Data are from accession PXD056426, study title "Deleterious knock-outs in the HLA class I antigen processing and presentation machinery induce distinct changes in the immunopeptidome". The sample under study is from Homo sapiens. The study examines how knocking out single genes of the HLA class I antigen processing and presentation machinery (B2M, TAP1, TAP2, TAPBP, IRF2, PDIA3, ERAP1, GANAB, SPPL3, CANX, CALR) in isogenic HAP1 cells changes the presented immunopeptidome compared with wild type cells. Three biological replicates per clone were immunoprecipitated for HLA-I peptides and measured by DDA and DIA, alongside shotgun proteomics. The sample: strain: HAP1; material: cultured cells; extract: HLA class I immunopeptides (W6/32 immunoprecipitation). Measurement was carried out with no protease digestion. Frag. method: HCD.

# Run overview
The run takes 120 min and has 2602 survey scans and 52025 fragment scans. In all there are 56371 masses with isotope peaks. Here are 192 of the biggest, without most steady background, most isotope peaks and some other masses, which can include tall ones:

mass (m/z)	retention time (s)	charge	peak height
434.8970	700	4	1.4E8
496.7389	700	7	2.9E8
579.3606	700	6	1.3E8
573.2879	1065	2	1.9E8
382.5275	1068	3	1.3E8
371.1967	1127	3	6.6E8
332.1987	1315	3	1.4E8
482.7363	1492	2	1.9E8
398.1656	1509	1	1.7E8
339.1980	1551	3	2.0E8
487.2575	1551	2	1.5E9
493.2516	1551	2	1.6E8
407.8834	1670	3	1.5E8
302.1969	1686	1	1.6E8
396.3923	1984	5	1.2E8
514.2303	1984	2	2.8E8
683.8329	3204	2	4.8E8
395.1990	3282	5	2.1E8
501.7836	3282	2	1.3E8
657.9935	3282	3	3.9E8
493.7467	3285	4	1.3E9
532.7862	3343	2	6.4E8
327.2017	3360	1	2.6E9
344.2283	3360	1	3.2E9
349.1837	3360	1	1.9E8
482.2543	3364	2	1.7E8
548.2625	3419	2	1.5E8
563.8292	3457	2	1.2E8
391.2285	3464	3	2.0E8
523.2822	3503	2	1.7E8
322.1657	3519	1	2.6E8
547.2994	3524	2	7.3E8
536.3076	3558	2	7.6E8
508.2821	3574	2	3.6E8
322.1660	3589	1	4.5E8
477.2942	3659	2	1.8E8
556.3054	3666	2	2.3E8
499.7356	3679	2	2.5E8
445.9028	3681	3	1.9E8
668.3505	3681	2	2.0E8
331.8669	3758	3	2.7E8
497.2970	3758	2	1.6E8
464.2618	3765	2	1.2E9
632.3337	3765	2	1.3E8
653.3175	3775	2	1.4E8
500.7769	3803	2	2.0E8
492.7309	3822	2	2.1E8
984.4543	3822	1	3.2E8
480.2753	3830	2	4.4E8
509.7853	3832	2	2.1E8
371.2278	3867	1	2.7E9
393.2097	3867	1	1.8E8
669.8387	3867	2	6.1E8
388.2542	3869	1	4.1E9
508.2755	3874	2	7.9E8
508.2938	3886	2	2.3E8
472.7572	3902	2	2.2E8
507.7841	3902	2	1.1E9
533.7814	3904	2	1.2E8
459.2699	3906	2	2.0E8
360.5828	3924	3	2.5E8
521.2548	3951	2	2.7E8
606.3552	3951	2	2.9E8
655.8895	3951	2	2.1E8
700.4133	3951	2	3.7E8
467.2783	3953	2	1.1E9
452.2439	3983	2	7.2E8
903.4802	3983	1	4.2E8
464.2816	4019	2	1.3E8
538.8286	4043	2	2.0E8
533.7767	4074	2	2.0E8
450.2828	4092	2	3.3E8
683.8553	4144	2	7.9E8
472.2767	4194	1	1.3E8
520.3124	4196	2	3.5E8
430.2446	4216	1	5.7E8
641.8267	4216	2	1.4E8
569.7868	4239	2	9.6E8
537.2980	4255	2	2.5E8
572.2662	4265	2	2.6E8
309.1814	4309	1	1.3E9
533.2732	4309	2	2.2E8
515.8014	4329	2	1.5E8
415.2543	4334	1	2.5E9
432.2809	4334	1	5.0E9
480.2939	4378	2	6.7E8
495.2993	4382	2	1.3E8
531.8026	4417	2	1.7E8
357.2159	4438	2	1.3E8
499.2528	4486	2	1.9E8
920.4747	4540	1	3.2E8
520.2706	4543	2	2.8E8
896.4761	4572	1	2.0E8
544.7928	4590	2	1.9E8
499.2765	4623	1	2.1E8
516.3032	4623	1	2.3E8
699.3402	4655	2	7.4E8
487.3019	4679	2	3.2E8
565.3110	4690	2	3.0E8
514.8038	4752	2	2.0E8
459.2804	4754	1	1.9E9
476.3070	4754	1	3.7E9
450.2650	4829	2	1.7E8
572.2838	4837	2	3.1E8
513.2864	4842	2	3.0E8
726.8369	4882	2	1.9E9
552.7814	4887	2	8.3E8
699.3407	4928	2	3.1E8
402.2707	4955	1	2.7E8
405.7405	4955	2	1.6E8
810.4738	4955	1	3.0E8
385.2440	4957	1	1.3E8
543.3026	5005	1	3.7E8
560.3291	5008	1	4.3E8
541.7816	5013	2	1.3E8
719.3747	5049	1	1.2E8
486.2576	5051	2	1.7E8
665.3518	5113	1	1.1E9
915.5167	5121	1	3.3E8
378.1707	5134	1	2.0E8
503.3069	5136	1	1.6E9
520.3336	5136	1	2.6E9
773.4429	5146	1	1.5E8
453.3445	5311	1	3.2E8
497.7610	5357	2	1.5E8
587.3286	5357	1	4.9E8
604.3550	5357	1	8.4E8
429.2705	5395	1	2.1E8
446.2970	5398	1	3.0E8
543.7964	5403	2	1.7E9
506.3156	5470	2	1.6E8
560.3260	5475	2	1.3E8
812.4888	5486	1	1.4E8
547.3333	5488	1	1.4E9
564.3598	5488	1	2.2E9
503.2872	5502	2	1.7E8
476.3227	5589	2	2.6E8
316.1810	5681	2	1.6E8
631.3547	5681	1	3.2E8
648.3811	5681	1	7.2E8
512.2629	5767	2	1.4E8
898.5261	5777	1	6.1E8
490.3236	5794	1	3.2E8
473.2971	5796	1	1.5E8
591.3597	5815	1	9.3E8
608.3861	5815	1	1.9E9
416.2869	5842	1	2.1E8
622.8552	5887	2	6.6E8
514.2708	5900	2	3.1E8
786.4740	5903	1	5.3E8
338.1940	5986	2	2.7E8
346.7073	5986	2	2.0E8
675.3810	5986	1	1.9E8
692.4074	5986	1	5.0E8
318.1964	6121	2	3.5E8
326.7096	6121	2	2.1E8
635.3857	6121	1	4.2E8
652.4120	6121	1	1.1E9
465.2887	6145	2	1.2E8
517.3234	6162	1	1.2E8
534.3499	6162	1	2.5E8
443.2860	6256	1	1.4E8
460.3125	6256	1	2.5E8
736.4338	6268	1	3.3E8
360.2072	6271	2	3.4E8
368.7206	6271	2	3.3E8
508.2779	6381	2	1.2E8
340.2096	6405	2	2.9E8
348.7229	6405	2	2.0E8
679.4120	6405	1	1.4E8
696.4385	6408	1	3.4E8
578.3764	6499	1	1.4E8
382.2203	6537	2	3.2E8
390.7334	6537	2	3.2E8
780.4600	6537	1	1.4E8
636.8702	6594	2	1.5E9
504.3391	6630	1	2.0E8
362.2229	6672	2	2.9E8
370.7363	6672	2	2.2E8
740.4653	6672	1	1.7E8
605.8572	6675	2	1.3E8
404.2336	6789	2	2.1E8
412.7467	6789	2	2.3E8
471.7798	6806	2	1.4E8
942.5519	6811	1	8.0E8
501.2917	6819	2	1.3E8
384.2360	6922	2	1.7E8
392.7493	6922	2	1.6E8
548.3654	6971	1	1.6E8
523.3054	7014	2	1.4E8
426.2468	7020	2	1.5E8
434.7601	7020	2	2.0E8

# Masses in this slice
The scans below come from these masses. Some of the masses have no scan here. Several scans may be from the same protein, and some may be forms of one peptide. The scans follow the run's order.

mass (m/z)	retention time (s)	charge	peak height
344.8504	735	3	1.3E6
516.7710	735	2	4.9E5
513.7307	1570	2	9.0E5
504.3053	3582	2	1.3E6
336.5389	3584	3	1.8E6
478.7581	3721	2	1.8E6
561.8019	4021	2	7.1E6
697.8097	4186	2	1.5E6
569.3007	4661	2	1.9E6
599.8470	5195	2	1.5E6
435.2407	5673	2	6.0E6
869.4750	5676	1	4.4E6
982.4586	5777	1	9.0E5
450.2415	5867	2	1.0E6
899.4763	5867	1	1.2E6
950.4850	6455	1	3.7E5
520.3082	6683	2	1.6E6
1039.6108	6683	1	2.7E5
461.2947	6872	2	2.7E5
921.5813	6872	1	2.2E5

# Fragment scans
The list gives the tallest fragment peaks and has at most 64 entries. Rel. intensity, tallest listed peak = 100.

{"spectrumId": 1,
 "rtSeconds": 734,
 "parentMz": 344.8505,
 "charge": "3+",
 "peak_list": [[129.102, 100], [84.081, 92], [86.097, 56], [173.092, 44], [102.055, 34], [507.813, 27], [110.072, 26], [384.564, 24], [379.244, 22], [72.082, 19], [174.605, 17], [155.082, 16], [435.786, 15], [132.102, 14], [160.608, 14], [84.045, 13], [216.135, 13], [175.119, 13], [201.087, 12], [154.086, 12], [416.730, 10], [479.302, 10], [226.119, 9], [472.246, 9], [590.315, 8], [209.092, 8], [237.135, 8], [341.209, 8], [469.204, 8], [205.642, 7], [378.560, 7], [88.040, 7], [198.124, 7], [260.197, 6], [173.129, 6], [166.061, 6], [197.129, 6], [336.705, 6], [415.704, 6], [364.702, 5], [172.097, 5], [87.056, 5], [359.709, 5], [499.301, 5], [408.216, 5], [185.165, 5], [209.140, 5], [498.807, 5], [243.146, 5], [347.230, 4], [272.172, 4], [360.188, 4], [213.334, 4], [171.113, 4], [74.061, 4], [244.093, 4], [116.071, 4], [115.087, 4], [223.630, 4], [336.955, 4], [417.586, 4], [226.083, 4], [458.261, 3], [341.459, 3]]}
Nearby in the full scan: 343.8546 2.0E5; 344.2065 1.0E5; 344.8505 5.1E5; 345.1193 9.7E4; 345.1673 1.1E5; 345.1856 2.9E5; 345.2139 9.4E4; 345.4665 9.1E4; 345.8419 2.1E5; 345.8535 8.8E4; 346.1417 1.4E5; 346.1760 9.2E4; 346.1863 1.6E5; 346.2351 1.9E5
Labelled peaks:
132.10 y_1
260.20 y_2
347.23 y_3
590.32 y_5
359.71 y_6++
416.73 y_7++
201.09 b_2
458.26 y_4-NH3
408.22 y_7-NH3++
472.25 y_8-H2O++
173.09 a_2
84.05 immonium E-H2O
84.08 immonium K-NH3
86.10 immonium L/I
87.06 immonium N
88.04 immonium D
102.06 immonium E
Top candidate: AENKDQSKL
Reliability: very high
Source protein: Transcription factor TFIIIB component B'' homolog (BDP1, A6H8Y1)

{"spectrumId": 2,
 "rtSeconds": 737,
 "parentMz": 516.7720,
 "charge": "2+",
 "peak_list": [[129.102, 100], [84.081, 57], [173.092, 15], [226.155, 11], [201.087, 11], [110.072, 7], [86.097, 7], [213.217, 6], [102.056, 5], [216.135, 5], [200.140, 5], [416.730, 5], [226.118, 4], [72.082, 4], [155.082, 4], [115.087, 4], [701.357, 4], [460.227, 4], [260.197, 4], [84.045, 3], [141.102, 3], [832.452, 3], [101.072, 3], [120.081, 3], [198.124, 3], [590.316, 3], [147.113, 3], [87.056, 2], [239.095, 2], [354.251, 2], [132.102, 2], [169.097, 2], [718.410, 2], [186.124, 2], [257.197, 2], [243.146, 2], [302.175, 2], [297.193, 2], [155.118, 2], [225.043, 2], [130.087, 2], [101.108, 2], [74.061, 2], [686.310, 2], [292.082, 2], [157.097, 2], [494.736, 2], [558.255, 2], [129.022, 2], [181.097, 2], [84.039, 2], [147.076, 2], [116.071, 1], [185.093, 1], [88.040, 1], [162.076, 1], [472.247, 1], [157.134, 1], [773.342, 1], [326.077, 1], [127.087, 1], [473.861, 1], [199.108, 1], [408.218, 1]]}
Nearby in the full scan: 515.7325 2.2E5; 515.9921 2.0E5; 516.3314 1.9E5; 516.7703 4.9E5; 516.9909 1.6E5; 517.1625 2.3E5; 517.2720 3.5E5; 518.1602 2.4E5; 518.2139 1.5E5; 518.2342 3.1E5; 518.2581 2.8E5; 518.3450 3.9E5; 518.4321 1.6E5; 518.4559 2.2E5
Same neutral mass as scan 1, at another charge and at about the same time. Recurring here: that scan's b_2, y_1, y_2, y_5 and y_7++.
Labelled peaks:
132.10 y_1
260.20 y_2
590.32 y_5
718.41 y_6
832.45 y_7
416.73 y_7++
201.09 b_2
558.26 b_5
686.31 b_6
773.34 b_7
408.22 y_7-NH3++
472.25 y_8-H2O++
173.09 a_2
84.05 immonium E-H2O
84.08 immonium K-NH3
86.10 immonium L/I
87.06 immonium N
88.04 immonium D
101.07 immonium Q
101.11 immonium K
102.06 immonium E
Top candidate: AENKDQSKL
Reliability: very high
Source protein: Transcription factor TFIIIB component B'' homolog (BDP1, A6H8Y1)

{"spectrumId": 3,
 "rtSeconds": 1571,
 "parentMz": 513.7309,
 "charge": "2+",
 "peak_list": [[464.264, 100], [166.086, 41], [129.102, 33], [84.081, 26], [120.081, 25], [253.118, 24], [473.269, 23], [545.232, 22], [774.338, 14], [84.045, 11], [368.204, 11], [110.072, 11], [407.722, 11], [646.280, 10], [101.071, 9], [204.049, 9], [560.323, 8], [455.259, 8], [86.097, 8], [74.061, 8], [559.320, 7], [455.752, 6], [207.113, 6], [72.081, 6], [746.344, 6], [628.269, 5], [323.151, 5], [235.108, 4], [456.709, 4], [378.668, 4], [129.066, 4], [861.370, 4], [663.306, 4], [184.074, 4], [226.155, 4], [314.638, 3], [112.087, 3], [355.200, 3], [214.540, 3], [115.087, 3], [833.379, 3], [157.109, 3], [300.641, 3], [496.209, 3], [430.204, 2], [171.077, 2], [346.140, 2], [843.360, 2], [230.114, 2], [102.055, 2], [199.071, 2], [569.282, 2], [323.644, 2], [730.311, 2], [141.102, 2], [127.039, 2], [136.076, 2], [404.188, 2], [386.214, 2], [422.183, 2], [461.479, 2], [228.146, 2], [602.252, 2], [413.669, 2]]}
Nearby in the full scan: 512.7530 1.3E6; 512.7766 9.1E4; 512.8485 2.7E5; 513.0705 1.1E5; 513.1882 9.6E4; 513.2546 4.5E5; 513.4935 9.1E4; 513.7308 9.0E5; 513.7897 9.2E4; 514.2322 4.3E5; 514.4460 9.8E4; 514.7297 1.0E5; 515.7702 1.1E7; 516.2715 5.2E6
Labelled peaks:
166.09 y_1
253.12 y_2
430.20 b_4
545.23 b_5
646.28 b_6
323.64 b_6++
774.34 b_7
861.37 b_8
235.11 y_2-H2O
628.27 b_6-H2O
314.64 b_6-H2O++
378.67 b_7-H2O++
843.36 b_8-H2O
422.18 b_8-H2O++
746.34 a_7
833.38 a_8
74.06 immonium T
84.05 immonium E-H2O
101.07 immonium Q
102.06 immonium E
112.09 immonium R-NH3
120.08 immonium F
Top candidate: RESGDTQSF
Reliability: very high
Source protein: Golgin subfamily A member 4 (GOLGA4, Q13439)

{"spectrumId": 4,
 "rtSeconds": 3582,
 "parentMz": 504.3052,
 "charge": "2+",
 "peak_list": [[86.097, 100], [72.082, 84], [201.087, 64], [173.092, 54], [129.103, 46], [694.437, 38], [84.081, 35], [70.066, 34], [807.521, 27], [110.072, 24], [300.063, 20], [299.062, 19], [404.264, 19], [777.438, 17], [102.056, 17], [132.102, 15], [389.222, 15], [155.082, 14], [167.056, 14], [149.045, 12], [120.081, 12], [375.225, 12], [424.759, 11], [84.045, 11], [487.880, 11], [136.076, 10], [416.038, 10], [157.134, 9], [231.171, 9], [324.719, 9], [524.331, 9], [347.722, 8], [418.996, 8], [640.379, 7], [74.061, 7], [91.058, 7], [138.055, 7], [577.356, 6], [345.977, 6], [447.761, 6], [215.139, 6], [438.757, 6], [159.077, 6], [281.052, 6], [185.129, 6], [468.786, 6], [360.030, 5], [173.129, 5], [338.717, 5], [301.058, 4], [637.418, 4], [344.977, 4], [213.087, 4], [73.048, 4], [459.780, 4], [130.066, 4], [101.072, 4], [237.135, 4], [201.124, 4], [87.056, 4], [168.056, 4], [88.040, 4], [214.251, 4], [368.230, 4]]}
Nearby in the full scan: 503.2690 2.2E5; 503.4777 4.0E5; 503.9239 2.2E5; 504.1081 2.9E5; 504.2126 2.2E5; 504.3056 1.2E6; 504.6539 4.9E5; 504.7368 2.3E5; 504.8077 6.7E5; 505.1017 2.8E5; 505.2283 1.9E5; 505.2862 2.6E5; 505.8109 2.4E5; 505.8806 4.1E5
Labelled peaks:
132.10 y_1
231.17 y_2
368.23 y_3
524.33 y_4
637.42 y_5
694.44 y_6
347.72 y_6++
807.52 y_7
404.26 y_7++
468.79 y_8++
201.09 b_2
640.38 b_6
777.44 b_7
389.22 b_7++
438.76 b_8++
459.78 y_8-H2O++
173.09 a_2
237.14 internal-HV
72.08 immonium V
84.05 immonium E-H2O
86.10 immonium L/I
102.06 immonium E
110.07 immonium H
Top candidate: AELGIRHVL
Reliability: very high
Source protein: Ubiquitin-conjugating enzyme E2 S (UBE2S, Q16763)

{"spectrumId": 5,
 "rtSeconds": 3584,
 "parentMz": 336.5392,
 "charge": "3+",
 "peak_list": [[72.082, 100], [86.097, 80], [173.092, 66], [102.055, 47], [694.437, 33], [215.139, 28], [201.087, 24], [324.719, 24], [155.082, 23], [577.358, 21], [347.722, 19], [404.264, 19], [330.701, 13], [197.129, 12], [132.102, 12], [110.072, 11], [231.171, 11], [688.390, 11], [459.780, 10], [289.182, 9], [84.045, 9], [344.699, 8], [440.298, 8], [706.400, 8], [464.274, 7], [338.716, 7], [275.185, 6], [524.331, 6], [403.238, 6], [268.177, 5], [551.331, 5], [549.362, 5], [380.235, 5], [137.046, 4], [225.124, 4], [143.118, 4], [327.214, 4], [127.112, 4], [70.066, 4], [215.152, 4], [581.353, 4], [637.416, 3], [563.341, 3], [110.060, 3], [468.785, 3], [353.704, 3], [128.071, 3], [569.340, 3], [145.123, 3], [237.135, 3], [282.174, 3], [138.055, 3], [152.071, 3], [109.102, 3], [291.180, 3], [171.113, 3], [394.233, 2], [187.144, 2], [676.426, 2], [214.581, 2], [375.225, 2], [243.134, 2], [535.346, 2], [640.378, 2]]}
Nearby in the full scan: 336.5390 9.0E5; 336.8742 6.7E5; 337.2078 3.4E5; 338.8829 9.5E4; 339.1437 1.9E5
The same neutral mass as scan 4, in a different charge state and at about the same time. Shared peaks include scan 4's y_1, y_2, y_4, y_5, y_6, y_6++, y_7++ and y_8++.
Labelled peaks:
132.10 y_1
231.17 y_2
524.33 y_4
637.42 y_5
694.44 y_6
347.72 y_6++
404.26 y_7++
468.79 y_8++
201.09 b_2
640.38 b_6
459.78 y_8-H2O++
173.09 a_2
143.12 internal-LG-CO
171.11 internal-LG
215.14 internal-EL-CO
225.12 internal-EL-H2O
237.14 internal-HV
243.13 internal-EL
327.21 internal-GIR
440.30 internal-LGIR
464.27 internal-GIRH
72.08 immonium V
84.05 immonium E-H2O
86.10 immonium L/I
102.06 immonium E
110.07 immonium H
Top candidate: AELGIRHVL
Reliability: very high
Source protein: Ubiquitin-conjugating enzyme E2 S (UBE2S, Q16763)

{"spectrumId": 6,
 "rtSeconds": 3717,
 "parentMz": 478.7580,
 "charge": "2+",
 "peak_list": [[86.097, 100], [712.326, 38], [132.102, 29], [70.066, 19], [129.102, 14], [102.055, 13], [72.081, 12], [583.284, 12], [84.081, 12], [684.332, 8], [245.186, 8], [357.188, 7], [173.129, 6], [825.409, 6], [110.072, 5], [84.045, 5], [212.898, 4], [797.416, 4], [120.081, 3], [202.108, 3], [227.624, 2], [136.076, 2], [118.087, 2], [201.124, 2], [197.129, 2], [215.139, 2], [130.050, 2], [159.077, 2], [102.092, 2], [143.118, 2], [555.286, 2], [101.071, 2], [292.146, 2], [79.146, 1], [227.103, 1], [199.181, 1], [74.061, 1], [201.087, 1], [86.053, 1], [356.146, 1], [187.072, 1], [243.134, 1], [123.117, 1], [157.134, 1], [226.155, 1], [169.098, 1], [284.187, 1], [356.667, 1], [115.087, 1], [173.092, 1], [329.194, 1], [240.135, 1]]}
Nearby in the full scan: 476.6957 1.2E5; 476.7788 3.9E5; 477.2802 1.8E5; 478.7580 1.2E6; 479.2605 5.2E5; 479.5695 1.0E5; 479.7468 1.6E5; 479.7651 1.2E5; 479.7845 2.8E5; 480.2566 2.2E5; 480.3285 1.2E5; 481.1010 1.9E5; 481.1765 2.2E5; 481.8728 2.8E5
Labelled peaks:
132.10 y_1
245.19 y_2
357.19 b_3
227.62 b_4++
583.28 b_5
292.15 b_5++
712.33 b_6
356.67 b_6++
825.41 b_7
329.19 a_3
555.29 a_5
684.33 a_6
797.42 a_7
169.10 internal-AP
173.09 internal-EA-CO
201.09 internal-EA
215.14 internal-EL-CO
227.10 internal-PE
243.13 internal-EL
356.15 internal-PEE
70.07 immonium P
84.05 immonium E-H2O
86.10 immonium L/I
102.06 immonium E
Top candidate: REAPEELL
Reliability: high
Source protein: Transducin beta-like protein 3 (TBL3, Q12788)

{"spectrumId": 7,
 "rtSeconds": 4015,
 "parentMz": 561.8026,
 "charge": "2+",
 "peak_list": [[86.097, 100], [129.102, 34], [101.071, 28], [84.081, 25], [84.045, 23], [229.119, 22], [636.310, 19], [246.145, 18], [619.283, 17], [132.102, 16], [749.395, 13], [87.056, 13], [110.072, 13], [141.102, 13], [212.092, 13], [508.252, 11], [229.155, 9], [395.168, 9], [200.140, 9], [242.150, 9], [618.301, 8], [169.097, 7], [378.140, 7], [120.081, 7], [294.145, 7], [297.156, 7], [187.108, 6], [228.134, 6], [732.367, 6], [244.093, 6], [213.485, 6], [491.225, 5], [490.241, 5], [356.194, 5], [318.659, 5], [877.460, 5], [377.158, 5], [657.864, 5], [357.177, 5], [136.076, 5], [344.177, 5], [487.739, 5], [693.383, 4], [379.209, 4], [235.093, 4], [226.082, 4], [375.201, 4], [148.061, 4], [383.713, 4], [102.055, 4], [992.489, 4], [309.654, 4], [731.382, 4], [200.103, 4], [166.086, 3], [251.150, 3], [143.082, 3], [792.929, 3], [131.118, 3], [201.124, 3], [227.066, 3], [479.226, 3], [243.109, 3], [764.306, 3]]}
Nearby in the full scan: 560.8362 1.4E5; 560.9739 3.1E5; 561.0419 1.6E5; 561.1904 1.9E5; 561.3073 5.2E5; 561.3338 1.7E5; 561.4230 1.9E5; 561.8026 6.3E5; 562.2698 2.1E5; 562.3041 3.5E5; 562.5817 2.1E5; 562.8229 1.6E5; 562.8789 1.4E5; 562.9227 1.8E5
Labelled peaks:
132.10 y_1
246.15 y_2
395.17 b_3
508.25 b_4
636.31 b_5
318.66 b_5++
749.40 b_6
375.20 b_6++
877.46 b_7
228.13 y_2-H2O
229.12 y_2-NH3
356.19 y_3-H2O
357.18 y_3-NH3
377.16 b_3-H2O
378.14 b_3-NH3
490.24 b_4-H2O
491.23 b_4-NH3
618.30 b_5-H2O
619.28 b_5-NH3
309.65 b_5-H2O++
731.38 b_6-H2O
732.37 b_6-NH3
487.74 b_8-NH3++
101.07 a_1
242.15 internal-LQ
243.11 internal-QN
251.15 internal-HL
379.21 internal-HLQ
84.05 immonium E-H2O
86.10 immonium L/I
87.06 immonium N
102.06 immonium E
110.07 immonium H
Top candidate: QEHLQLQNL
Reliability: very high
Source protein: Clathrin heavy chain 1 (CLTC, Q00610)

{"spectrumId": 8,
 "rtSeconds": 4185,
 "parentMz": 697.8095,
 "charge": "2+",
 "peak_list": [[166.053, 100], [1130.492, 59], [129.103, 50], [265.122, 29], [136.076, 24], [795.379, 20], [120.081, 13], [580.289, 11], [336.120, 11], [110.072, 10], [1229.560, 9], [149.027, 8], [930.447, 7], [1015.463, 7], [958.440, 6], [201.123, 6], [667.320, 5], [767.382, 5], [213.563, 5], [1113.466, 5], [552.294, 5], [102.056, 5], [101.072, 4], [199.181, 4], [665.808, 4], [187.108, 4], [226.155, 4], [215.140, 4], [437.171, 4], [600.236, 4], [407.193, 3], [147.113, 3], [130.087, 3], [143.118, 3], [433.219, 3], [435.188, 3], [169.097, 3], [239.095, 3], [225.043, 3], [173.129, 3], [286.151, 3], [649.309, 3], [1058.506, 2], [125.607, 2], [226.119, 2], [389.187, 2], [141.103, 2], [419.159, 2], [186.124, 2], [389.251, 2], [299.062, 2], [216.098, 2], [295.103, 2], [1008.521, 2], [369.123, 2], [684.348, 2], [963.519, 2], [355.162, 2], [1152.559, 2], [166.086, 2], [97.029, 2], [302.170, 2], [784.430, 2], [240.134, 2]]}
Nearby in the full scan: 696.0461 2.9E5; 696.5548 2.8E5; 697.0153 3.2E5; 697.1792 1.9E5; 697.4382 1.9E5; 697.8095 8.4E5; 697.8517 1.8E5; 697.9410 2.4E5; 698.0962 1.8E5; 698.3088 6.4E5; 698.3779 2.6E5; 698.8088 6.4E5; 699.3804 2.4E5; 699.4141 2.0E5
Labelled peaks:
166.05 y_1
265.12 y_2
437.17 y_4
600.24 y_5
286.15 b_2
433.22 b_3
580.29 b_4
667.32 b_5
795.38 b_6
958.44 b_7
1015.46 b_8
1130.49 b_9
1229.56 b_10
201.12 y_2-CH4SO
419.16 y_4-H2O
649.31 b_5-H2O
389.19 b_6-H2O++
1113.47 b_9-NH3
552.29 a_4
767.38 a_6
930.45 a_7
665.81 prec-CH4SO++
216.10 internal-SQ
336.12 internal-YGD
435.19 internal-YGDV
101.07 immonium Q
102.06 immonium E
120.08 immonium F
136.08 immonium Y
Top candidate: REFFSQYGDVM(+15.99)
Reliability: very high
Source protein: TAR DNA-binding protein 43 (TARDBP, Q13148)

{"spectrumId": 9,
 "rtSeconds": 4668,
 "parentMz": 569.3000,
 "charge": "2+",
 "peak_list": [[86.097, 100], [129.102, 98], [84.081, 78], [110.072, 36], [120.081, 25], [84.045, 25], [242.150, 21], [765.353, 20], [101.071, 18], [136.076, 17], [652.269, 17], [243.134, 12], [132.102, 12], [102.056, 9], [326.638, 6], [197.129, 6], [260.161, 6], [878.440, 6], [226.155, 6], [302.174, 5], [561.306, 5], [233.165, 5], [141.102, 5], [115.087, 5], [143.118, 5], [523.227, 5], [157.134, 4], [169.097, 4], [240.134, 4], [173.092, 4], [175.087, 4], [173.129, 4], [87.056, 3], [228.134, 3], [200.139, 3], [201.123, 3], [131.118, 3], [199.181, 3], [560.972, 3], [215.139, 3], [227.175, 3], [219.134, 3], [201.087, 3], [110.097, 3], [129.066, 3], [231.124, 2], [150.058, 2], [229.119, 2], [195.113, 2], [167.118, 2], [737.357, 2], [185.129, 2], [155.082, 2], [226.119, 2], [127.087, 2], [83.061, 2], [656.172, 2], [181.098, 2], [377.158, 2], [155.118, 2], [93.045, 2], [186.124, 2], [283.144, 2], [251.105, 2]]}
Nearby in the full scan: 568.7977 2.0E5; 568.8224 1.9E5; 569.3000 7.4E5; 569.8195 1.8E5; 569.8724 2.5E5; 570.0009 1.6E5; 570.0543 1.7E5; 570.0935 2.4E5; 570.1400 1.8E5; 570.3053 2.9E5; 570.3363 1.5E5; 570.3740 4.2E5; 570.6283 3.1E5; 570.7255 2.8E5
Labelled peaks:
132.10 y_1
260.16 y_2
523.23 b_4
652.27 b_5
326.64 b_5++
765.35 b_6
878.44 b_7
242.15 y_2-H2O
243.13 y_2-NH3
377.16 b_3-H2O
737.36 a_6
84.05 immonium E-H2O
86.10 immonium L/I
101.07 immonium Q
102.06 immonium E
110.07 immonium H
Top candidate: HEQQELLQL
Reliability: very high
Source protein: Zinc finger protein GLIS2 (GLIS2, Q9BZE0)

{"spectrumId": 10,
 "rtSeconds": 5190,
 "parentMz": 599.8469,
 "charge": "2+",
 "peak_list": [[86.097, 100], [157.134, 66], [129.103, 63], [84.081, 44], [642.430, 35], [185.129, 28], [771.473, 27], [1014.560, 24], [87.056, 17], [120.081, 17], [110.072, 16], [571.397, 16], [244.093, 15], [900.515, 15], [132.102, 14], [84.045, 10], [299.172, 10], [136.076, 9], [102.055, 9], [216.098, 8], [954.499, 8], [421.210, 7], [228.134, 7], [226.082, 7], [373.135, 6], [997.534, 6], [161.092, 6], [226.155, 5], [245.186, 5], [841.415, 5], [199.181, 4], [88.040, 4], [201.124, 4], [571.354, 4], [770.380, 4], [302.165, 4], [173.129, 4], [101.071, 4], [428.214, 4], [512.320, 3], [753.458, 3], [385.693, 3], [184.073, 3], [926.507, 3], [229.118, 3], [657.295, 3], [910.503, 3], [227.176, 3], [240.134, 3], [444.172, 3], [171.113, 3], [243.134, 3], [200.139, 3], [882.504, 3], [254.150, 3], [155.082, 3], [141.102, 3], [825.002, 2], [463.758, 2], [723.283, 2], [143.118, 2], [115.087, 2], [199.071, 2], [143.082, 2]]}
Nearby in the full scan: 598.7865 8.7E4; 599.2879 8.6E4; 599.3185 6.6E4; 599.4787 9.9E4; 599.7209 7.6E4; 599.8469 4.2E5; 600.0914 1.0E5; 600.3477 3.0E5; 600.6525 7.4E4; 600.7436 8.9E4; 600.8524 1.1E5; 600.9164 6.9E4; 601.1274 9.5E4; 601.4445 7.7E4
Labelled peaks:
132.10 y_1
245.19 y_2
571.40 y_5
642.43 y_6
771.47 y_7
900.52 y_8
1014.56 y_9
185.13 b_2
299.17 b_3
428.21 b_4
841.42 b_8
421.21 b_8++
954.50 b_9
227.18 y_2-H2O
753.46 y_7-H2O
882.50 y_8-H2O
997.53 y_9-NH3
157.13 a_2
926.51 a_9
200.14 internal-LN-CO
216.10 internal-NE-CO
226.08 internal-NE-H2O
228.13 internal-LN
244.09 internal-NE
373.14 internal-NEE
444.17 internal-NEEA
84.05 immonium E-H2O
86.10 immonium L/I
87.06 immonium N
102.06 immonium E
Top candidate: ALNEEAGRLLL
Reliability: very high
Source protein: Ubiquitin-conjugating enzyme E2 S (UBE2S, Q16763)

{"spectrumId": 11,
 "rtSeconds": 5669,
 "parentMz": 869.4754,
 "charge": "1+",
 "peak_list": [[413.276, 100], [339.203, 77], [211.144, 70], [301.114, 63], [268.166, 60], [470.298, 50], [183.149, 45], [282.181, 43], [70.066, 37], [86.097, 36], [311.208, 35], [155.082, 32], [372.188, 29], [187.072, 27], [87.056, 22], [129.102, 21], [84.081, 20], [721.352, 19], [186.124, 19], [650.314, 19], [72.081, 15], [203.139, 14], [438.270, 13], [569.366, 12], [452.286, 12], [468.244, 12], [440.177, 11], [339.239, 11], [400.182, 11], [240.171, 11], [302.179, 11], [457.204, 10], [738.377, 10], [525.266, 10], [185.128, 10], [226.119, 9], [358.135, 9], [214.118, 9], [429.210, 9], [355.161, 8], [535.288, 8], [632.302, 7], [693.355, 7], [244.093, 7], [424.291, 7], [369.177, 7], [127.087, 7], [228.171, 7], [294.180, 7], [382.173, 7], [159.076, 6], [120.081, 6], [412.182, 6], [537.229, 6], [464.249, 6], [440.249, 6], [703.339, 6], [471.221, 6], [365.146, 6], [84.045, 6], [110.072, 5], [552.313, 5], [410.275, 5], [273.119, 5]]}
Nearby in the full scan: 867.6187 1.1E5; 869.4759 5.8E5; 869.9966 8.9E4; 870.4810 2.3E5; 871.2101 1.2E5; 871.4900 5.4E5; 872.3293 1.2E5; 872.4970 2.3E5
Labelled peaks:
203.14 y_2
413.28 y_4
470.30 y_5
569.37 y_6
187.07 b_2
301.11 b_3
400.18 b_4
457.20 b_5
738.38 b_8
185.13 y_2-H2O
382.17 b_4-H2O
440.18 b_5-NH3
537.23 b_6-NH3
650.31 b_7-NH3
721.35 b_8-NH3
159.08 a_2
273.12 a_3
372.19 a_4
429.21 a_5
268.17 internal-GPL
282.18 internal-PLA
339.20 internal-GPLA
70.07 immonium P
72.08 immonium V
84.05 immonium E-H2O
86.10 immonium L/I
87.06 immonium N
Top candidate: GENVGPLAL
Reliability: very high
Source protein: Protein zwilch homolog (ZWILCH, Q9H900)

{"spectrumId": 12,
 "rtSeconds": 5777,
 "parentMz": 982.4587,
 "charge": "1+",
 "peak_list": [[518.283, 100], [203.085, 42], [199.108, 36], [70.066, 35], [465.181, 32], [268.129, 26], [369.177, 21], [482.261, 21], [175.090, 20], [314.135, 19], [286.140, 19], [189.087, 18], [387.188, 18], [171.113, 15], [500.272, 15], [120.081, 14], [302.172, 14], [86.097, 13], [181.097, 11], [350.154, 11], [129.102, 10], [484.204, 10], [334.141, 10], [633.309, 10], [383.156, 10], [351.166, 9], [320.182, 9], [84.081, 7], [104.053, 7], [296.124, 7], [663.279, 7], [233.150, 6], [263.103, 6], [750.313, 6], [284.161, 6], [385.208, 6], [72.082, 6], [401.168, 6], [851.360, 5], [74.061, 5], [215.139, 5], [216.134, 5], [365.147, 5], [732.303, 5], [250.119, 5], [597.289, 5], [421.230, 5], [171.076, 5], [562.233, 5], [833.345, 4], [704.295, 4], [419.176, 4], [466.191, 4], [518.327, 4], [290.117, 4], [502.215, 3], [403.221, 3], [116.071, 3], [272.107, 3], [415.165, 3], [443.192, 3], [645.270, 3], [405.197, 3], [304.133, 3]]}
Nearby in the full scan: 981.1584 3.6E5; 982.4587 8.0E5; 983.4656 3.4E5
Labelled peaks:
233.15 y_2
320.18 y_3
421.23 y_4
518.28 y_5
633.31 y_6
203.09 b_2
350.15 b_3
465.18 b_4
562.23 b_5
663.28 b_6
750.31 b_7
851.36 b_8
215.14 y_2-H2O
302.17 y_3-H2O
403.22 y_4-H2O
500.27 y_5-H2O
645.27 b_6-H2O
732.30 b_7-H2O
833.35 b_8-H2O
175.09 a_2
171.08 internal-TS-H2O
171.11 internal-PT-CO
181.10 internal-PT-H2O
189.09 internal-TS
199.11 internal-PT
263.10 internal-FD
268.13 internal-PTS-H2O
286.14 internal-PTS
296.12 internal-DPT-H2O
314.14 internal-DPT
334.14 internal-AFD
387.19 internal-PTST
401.17 internal-DPTS
70.07 immonium P
74.06 immonium T
86.10 immonium L/I
104.05 immonium M
120.08 immonium F
Top candidate: MAFDPTSTL
Reliability: very high
Source protein: Transducin beta-like protein 3 (TBL3, Q12788)

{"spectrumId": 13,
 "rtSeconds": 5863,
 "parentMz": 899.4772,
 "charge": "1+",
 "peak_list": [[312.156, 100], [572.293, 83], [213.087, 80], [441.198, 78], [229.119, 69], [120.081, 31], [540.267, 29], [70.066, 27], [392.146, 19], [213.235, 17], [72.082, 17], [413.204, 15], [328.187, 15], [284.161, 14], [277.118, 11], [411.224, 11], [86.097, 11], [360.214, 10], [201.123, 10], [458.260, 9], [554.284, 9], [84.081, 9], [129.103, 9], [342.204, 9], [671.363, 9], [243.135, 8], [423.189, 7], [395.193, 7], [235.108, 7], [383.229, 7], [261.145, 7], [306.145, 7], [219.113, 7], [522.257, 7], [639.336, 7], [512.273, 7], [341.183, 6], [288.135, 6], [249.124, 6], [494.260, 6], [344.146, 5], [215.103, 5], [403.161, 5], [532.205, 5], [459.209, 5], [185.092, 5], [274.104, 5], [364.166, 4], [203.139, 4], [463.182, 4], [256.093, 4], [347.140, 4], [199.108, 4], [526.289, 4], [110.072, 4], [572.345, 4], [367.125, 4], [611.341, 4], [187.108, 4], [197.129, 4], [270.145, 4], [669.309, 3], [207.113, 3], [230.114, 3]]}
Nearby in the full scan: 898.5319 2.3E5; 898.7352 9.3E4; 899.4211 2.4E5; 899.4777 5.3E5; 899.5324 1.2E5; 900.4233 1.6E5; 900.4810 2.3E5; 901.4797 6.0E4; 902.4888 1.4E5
Labelled peaks:
261.15 y_2
360.21 y_3
572.29 y_5
671.36 y_6
229.12 b_2
328.19 b_3
540.27 b_5
639.34 b_6
243.14 y_2-H2O
342.20 y_3-H2O
554.28 y_5-H2O
522.26 b_5-H2O
201.12 a_2
512.27 a_5
611.34 a_6
312.16 internal-VPD
344.15 internal-DVE
411.22 internal-VPDV
441.20 internal-EVPD
70.07 immonium P
72.08 immonium V
86.10 immonium L/I
Top candidate: VEVPDVEL
Reliability: high
Source protein: Neuroblast differentiation-associated protein AHNAK (AHNAK, Q09666)

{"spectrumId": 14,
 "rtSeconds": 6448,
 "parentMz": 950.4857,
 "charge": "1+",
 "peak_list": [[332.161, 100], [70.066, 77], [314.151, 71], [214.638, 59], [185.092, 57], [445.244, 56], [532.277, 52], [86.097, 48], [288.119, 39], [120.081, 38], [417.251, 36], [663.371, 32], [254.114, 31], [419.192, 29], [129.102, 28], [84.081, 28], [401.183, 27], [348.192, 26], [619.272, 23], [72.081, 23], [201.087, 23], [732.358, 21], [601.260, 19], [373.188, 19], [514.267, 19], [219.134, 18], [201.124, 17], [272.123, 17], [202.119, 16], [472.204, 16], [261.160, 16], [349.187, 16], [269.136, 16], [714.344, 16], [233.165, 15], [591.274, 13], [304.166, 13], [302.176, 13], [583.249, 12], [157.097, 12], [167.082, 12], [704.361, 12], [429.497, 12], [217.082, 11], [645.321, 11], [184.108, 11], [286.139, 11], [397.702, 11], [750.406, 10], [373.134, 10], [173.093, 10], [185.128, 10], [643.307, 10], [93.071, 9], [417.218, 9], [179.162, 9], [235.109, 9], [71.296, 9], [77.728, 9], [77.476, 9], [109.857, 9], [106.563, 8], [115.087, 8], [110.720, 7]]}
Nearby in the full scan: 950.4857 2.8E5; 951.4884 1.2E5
Labelled peaks:
219.13 y_2
663.37 y_6
750.41 y_7
201.09 b_2
288.12 b_3
472.20 b_5
619.27 b_6
732.36 b_7
201.12 y_2-H2O
601.26 b_6-H2O
714.34 b_7-H2O
173.09 a_2
591.27 a_6
704.36 a_7
254.11 internal-SPS-H2O
272.12 internal-SPS
314.15 internal-PSF-H2O
332.16 internal-PSF
348.19 internal-SFL
419.19 internal-SPSF
445.24 internal-PSFL
532.28 internal-PSFLS
70.07 immonium P
86.10 immonium L/I
120.08 immonium F
Top candidate: AESPSFLSL
Reliability: very high
Source protein: Cytoplasmic protein NCK2 (NCK2, O43639)

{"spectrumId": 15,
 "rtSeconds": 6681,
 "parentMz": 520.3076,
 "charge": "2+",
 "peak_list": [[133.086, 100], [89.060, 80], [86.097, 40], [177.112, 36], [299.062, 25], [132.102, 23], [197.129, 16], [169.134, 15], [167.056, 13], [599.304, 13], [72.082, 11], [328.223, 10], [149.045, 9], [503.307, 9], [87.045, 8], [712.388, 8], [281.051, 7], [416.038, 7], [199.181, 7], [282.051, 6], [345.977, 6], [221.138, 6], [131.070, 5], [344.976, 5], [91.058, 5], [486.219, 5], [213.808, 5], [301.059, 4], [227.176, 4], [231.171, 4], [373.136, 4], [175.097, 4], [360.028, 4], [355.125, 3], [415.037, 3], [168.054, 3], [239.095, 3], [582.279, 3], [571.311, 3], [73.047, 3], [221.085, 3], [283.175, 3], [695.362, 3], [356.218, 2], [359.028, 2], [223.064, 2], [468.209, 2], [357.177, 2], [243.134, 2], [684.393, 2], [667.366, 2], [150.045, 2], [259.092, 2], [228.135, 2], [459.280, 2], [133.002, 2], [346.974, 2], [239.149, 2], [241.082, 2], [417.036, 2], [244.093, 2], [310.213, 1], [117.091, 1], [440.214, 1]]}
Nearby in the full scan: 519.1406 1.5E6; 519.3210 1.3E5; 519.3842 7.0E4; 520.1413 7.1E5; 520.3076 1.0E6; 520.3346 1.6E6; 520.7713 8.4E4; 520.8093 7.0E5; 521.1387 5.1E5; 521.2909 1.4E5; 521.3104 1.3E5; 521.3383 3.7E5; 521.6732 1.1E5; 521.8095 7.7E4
Labelled peaks:
132.10 y_1
231.17 y_2
328.22 y_3
684.39 y_6
227.18 b_2
356.22 b_3
599.30 b_5
712.39 b_6
310.21 y_3-H2O
667.37 y_6-NH3
582.28 b_5-NH3
695.36 b_6-NH3
199.18 a_2
571.31 a_5
355.13 internal-EEN-H2O
357.18 internal-ENI
373.14 internal-EEN
486.22 internal-LEEN
72.08 immonium V
86.10 immonium L/I
Top candidate: ILEENIPVL
Reliability: very high
Source protein: Breast carcinoma-amplified sequence 4 (BCAS4, Q8TDM0)

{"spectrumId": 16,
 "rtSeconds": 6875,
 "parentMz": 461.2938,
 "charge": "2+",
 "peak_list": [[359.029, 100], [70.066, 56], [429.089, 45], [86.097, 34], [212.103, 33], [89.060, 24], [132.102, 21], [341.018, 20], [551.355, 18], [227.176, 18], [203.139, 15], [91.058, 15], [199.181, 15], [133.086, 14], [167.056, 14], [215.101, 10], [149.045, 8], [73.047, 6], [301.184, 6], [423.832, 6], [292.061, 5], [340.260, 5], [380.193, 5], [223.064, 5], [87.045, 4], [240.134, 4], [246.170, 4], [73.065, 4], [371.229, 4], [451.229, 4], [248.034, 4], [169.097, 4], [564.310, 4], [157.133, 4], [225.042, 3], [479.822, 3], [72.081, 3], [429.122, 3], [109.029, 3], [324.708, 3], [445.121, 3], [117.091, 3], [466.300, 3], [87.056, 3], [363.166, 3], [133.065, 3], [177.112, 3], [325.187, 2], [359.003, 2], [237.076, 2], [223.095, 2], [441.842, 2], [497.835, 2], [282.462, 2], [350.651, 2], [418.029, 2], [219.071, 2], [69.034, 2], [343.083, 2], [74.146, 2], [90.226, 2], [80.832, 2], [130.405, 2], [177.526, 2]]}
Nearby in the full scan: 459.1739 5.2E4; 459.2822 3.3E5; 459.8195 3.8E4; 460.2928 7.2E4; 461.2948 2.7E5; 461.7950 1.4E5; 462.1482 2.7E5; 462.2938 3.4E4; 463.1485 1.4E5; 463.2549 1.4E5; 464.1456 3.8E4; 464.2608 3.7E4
Labelled peaks:
132.10 y_1
203.14 y_2
371.23 y_4
227.18 b_2
340.26 b_3
551.36 b_5
199.18 a_2
240.13 internal-PAA
325.19 internal-IPN
380.19 internal-PNPA
451.23 internal-PNPAA
70.07 immonium P
86.10 immonium L/I
87.06 immonium N
Top candidate: IIIPNPAAL
Reliability: high
Source protein: Zinc finger protein GLIS2 (GLIS2, Q9BZE0)

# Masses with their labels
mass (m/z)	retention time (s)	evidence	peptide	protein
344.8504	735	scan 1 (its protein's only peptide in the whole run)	AENKDQSKL	BDP1 (rests on one peptide)
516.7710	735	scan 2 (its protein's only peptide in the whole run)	AENKDQSKL	BDP1 (rests on one peptide)
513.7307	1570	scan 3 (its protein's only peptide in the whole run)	RESGDTQSF	GOLGA4 (rests on one peptide)
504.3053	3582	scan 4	AELGIRHVL	UBE2S
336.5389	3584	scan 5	AELGIRHVL	UBE2S
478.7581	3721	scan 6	REAPEELL	TBL3
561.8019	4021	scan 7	QEHLQLQNL	CLTC
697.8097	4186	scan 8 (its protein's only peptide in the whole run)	REFFSQYGDVM(+15.99)	TARDBP (rests on one peptide)
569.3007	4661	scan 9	HEQQELLQL	GLIS2
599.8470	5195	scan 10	ALNEEAGRLLL	UBE2S
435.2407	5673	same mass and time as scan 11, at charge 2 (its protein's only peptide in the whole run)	GENVGPLAL	ZWILCH (rests on one peptide)
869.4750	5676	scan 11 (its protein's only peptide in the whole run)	GENVGPLAL	ZWILCH (rests on one peptide)
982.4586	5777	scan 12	MAFDPTSTL	TBL3
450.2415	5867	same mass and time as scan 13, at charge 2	VEVPDVEL	AHNAK
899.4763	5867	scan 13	VEVPDVEL	AHNAK
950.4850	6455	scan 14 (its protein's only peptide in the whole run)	AESPSFLSL	NCK2 (rests on one peptide)
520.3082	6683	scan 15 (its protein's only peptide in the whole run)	ILEENIPVL	BCAS4 (rests on one peptide)
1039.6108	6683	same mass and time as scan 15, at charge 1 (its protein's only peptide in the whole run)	ILEENIPVL	BCAS4 (rests on one peptide)
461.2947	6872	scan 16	IIIPNPAAL	GLIS2
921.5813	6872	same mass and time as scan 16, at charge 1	IIIPNPAAL	GLIS2

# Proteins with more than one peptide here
- Scans 4, 5 and 10: 2 peptides of Ubiquitin-conjugating enzyme E2 S (UBE2S, Q16763). These scans cover residues 105-113 and 128-138 of its 222 residues.
- Scans 6 and 12: 2 peptides of Transducin beta-like protein 3 (TBL3, Q12788). These scans cover residues 115-123 and 741-748 of its 808 residues.
- Scans 9 and 16: 2 peptides of Zinc finger protein GLIS2 (GLIS2, Q9BZE0). These scans cover residues 323-331 and 353-361 of its 524 residues.